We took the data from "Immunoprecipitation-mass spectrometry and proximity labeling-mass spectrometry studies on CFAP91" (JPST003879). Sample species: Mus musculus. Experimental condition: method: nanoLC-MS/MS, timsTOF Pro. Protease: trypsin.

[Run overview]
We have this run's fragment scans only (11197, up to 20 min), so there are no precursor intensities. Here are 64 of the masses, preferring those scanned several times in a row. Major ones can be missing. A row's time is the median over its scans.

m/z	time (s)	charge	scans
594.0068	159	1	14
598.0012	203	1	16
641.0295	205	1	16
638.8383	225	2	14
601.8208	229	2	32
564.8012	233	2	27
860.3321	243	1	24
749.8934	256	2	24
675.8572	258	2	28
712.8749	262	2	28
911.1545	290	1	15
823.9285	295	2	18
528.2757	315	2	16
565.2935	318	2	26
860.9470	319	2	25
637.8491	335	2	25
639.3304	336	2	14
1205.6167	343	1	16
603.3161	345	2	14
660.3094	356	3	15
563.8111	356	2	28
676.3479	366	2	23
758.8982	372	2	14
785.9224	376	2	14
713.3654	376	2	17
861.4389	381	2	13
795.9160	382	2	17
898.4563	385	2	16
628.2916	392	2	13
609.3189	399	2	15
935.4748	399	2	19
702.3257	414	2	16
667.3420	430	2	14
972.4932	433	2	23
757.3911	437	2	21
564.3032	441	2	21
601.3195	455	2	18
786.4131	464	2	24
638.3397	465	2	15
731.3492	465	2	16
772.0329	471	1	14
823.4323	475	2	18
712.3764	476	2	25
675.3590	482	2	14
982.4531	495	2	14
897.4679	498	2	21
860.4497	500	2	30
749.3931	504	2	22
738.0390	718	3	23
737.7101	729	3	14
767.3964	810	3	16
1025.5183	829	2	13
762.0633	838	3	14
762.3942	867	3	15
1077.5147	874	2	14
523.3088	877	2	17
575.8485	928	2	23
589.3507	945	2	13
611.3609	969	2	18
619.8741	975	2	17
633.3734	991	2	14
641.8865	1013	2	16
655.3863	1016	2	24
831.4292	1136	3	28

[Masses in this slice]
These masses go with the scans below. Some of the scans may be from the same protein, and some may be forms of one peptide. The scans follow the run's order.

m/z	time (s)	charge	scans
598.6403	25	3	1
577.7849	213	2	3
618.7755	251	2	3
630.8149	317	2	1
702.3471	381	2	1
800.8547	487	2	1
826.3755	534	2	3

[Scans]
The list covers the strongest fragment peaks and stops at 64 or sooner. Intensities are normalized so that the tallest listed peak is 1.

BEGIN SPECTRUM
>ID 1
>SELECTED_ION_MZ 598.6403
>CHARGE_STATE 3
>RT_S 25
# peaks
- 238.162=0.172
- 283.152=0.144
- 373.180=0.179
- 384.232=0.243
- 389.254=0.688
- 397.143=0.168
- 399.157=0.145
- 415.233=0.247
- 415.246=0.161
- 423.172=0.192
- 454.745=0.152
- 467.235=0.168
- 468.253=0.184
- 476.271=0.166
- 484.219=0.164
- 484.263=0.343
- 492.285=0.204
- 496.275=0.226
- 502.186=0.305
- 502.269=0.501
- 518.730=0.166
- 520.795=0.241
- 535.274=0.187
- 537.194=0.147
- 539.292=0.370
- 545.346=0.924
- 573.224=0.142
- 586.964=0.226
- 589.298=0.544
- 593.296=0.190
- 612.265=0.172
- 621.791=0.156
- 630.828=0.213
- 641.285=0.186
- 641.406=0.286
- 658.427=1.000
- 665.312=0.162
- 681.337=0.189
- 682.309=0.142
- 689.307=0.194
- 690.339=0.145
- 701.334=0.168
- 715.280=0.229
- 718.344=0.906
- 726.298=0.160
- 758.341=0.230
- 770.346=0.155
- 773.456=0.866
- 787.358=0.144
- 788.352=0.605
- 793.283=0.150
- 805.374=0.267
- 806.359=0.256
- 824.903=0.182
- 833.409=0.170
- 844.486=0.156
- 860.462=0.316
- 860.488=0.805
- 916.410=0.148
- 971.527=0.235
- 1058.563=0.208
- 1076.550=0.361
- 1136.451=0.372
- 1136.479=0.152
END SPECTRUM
Best hit: KNTASSESESDLGVNKK [confident]
Protein: Cylicin-1 (Cylc1, A0A1B0GR13)
Ions assigned: 389.254: y3, 415.233: b4, 484.263: b5-18, 502.269: b5, 545.346: y5, 589.298: b6, 641.406: y6-17, 658.427: y6, 681.337: y13-18(2+), 690.339: y13(2+), 718.344: b7, 773.456: y7, 787.358: b8-18, 788.352: b8-17, 805.374: b8, 824.903: y16-17(2+), 833.409: y16(2+), 860.488: y8, 916.410: b9-18, 971.527: y9-18, 1058.563: y10-18, 1076.550: y10, 1136.479: b11

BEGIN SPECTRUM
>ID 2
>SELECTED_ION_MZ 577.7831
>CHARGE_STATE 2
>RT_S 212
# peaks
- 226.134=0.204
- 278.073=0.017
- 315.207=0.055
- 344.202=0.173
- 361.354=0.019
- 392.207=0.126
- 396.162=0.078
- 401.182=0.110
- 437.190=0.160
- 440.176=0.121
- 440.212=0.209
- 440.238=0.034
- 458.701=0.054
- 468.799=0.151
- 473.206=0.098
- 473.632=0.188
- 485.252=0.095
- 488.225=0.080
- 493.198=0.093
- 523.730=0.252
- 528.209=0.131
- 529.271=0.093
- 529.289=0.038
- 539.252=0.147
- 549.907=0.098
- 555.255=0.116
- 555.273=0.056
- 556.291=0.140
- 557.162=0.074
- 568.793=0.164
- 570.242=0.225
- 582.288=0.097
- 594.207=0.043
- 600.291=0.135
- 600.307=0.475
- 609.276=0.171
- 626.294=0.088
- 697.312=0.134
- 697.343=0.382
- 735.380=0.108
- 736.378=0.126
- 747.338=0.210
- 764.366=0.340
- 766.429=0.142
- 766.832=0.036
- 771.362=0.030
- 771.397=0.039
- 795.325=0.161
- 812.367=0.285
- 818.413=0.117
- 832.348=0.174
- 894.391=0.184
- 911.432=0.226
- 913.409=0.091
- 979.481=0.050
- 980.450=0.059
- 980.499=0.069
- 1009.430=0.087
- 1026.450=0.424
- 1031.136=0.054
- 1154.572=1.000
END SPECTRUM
Best hit: not identified

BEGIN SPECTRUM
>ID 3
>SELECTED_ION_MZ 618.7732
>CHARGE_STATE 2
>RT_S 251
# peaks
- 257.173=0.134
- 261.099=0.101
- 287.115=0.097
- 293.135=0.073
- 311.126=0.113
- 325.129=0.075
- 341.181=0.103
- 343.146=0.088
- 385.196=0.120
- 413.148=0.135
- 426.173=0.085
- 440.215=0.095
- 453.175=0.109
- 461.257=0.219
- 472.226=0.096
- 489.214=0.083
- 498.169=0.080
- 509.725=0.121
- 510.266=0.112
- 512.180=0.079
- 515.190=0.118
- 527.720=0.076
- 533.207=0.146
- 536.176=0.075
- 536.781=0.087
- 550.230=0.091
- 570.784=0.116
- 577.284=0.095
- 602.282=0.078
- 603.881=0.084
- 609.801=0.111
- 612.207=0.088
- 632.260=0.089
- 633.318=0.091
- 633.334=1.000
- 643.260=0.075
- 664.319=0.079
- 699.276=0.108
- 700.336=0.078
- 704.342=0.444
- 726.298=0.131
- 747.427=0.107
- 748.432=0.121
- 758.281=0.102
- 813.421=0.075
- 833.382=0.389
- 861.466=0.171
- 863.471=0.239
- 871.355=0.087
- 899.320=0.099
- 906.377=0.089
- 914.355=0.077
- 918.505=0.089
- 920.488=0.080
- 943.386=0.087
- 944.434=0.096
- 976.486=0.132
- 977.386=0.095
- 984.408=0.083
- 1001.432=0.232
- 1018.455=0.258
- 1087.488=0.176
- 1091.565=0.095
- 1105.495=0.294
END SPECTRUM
Best hit: MSGQEQDWQK [confident]
Protein: Glutamine rich 2 (Qrich2, A0A140LIY9)
Ions assigned: 461.257: y3, 472.226: y7-18(2+), 509.725: y8(2+), 515.190: b5-18, 533.207: b5, 643.260: b6-18, 704.342: y5, 758.281: b7-18, 833.382: y6, 1001.432: y8-17, 1018.455: y8, 1087.488: y9-18, 1105.495: y9

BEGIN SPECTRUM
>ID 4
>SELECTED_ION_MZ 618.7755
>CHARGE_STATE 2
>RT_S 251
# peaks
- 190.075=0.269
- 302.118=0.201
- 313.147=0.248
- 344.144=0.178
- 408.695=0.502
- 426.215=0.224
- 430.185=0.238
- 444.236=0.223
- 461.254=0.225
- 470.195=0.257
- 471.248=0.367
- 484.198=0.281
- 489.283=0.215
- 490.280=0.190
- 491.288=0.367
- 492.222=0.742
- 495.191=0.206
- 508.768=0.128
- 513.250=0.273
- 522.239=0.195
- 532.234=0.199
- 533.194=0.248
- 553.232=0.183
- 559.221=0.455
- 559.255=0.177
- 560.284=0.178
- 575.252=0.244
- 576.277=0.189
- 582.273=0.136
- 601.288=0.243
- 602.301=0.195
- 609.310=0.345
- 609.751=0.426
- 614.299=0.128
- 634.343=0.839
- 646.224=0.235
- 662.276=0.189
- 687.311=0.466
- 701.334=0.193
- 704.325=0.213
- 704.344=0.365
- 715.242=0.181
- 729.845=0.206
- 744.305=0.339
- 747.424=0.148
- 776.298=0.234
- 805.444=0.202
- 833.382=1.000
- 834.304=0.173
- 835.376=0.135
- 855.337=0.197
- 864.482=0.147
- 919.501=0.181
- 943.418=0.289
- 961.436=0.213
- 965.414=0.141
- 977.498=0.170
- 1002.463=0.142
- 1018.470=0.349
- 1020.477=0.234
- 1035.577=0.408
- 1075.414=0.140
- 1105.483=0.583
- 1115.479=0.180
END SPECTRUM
Same precursor as scan 3 and at about the same time. The peaks in common include scan 3's b5, y3, y5, y6, y8 and y9.
Best hit: MSGQEQDWQK [confident]
Protein: Glutamine rich 2 (Qrich2, A0A140LIY9)
Ions assigned: 461.254: y3, 533.194: b5, 559.221: EQDW internal, 559.255: y4-17, 576.277: y4, 687.311: y5-17, 704.344: y5, 776.298: b7, 833.382: y6, 943.418: y7-18, 961.436: y7, 1018.470: y8, 1105.483: y9

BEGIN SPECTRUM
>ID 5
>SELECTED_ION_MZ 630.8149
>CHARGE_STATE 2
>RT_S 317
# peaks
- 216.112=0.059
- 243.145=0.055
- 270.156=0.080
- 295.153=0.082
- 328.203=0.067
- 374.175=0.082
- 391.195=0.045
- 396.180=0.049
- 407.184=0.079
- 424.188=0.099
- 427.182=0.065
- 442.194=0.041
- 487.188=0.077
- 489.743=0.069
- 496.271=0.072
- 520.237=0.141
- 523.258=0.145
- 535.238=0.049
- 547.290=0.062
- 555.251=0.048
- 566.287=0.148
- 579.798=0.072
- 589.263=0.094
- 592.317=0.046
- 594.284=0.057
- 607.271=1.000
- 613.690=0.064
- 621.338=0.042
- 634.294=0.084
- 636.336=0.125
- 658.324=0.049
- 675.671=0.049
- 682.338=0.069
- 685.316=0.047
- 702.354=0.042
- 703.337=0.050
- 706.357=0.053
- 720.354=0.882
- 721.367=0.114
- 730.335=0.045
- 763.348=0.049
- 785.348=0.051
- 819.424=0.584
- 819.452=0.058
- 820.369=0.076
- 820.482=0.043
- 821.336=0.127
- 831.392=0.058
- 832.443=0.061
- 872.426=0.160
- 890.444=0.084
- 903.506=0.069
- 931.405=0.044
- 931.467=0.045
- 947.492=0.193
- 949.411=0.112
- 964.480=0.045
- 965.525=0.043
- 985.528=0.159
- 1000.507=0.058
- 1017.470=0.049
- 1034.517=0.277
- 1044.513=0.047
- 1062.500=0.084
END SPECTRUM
Best hit: EPSQVISETDR [confident]
Protein: Glutamine rich 2 (Qrich2, A0A140LIY9)
Ions assigned: 391.195: y3, 424.188: b4-18, 442.194: b4, 520.237: y4, 523.258: b5-18, 566.287: y10(2+), 589.263: y5-18, 607.271: y5, 636.336: b6-18, 720.354: y6, 819.424: y7, 947.492: y8, 1034.517: y9

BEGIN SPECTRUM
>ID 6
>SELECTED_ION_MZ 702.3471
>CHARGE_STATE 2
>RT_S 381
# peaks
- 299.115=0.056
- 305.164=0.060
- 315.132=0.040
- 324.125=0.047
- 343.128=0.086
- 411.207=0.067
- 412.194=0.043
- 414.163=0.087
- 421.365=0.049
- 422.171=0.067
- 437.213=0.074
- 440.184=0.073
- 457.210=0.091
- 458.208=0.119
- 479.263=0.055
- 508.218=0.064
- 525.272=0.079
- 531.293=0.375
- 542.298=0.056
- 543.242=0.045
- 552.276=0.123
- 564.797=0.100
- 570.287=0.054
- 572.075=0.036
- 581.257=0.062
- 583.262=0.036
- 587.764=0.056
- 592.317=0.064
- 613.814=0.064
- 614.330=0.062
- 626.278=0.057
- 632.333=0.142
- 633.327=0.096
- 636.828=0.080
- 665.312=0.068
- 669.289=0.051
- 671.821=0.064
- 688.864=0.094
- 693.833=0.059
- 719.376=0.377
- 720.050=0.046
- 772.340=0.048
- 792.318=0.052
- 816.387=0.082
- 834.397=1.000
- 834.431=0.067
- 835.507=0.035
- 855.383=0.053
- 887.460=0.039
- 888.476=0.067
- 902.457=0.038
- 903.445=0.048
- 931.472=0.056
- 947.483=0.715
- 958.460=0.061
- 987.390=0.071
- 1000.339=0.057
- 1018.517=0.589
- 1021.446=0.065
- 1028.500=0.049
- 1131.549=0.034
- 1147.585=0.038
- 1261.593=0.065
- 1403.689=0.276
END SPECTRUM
Best hit: AADQALDSTGGIER [confident]
Protein: Glutamine rich 2 (Qrich2, A0A140LIY9)
Ions assigned: 315.132: ADQ internal, 440.184: b5-17, 457.210: b5, 531.293: y5, 542.298: a6, 552.276: b6-18, 564.797: y11-18(2+), 570.287: b6, 614.330: y6-18, 632.333: y6, 693.833: precursor-17(2+), 719.376: y7, 772.340: b8, 816.387: y8-18, 834.397: y8, 855.383: b9-18, 947.483: y9, 1018.517: y10, 1261.593: y12

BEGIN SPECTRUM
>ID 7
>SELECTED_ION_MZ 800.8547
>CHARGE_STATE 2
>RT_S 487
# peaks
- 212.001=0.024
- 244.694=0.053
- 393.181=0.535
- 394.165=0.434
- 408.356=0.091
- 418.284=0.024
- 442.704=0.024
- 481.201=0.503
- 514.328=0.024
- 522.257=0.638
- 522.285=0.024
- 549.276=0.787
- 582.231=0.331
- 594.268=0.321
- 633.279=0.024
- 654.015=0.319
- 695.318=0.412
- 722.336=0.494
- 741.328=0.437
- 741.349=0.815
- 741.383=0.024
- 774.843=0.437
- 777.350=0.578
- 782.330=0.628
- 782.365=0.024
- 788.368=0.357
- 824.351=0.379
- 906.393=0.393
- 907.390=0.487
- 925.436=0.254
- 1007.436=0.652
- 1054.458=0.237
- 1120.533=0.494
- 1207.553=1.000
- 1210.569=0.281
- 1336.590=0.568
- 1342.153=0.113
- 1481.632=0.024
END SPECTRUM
Best hit: TYESLTETEGPDMK [confident]
Protein: IQ and AAA domain-containing protein 1-like (Iqca1l, A6H690)
Ions assigned: 393.181: y3, 394.165: b3, 481.201: b4, 594.268: b5, 695.318: b6, 741.328: y13-18(2+), 777.350: y7, 906.393: y8, 907.390: b8-18, 1007.436: y9, 1054.458: b9, 1120.533: y10, 1207.553: y11, 1336.590: y12, 1481.632: y13-18

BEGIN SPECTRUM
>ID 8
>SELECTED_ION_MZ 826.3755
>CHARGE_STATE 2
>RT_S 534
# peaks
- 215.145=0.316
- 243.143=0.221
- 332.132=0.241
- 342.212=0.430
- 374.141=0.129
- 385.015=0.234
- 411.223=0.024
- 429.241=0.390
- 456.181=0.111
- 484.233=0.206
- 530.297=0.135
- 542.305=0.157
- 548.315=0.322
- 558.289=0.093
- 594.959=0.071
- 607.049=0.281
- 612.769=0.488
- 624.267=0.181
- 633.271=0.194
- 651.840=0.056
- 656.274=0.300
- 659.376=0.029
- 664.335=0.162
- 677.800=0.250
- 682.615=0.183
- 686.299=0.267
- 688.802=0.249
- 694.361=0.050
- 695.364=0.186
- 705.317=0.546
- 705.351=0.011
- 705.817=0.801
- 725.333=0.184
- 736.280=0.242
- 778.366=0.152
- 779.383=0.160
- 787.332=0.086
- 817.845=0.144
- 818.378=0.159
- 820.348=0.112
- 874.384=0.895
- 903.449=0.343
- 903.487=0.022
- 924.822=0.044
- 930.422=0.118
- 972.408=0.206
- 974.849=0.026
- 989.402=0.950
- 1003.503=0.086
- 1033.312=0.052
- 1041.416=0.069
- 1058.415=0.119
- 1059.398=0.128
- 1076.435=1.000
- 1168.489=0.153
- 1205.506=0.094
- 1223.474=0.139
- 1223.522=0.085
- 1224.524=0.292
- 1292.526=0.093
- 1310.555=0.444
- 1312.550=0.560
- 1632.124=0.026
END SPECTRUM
Best hit: EIVSFSDSTSDSYSK [confident]
Protein: Cylicin-1 (Cylc1, A0A1B0GR13)
Ions assigned: 411.223: b4-18, 429.241: b4, 484.233: y4, 558.289: b5-18, 686.299: y6, 705.317: y13(2+), 705.817: y13(2+) M+1, 778.366: b7, 787.332: y7, 817.845: precursor-17(2+), 874.384: y8, 989.402: y9, 1058.415: y10-18, 1059.398: y10-17, 1076.435: y10, 1168.489: b11, 1205.506: y11-18, 1223.522: y11, 1292.526: y12-18, 1310.555: y12

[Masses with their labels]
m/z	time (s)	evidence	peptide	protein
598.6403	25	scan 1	KNTASSESESDLGVNKK	Cylc1
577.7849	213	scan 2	not assigned	-
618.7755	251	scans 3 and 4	MSGQEQDWQK	Qrich2
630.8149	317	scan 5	EPSQVISETDR	Qrich2
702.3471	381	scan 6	AADQALDSTGGIER	Qrich2
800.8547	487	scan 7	TYESLTETEGPDMK	Iqca1l
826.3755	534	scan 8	EIVSFSDSTSDSYSK	Cylc1

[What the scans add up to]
- Scans 1 and 8: 2 peptides of Cylicin-1 (Cylc1, A0A1B0GR13). These scans cover residues 488-504 and 510-524 of its 642 residues.
- Scans 3, 4, 5 and 6: 3 peptides of Glutamine rich 2 (Qrich2, A0A140LIY9). These scans cover residues 298-311, 330-340 and 1945-1954 of its 2337 residues.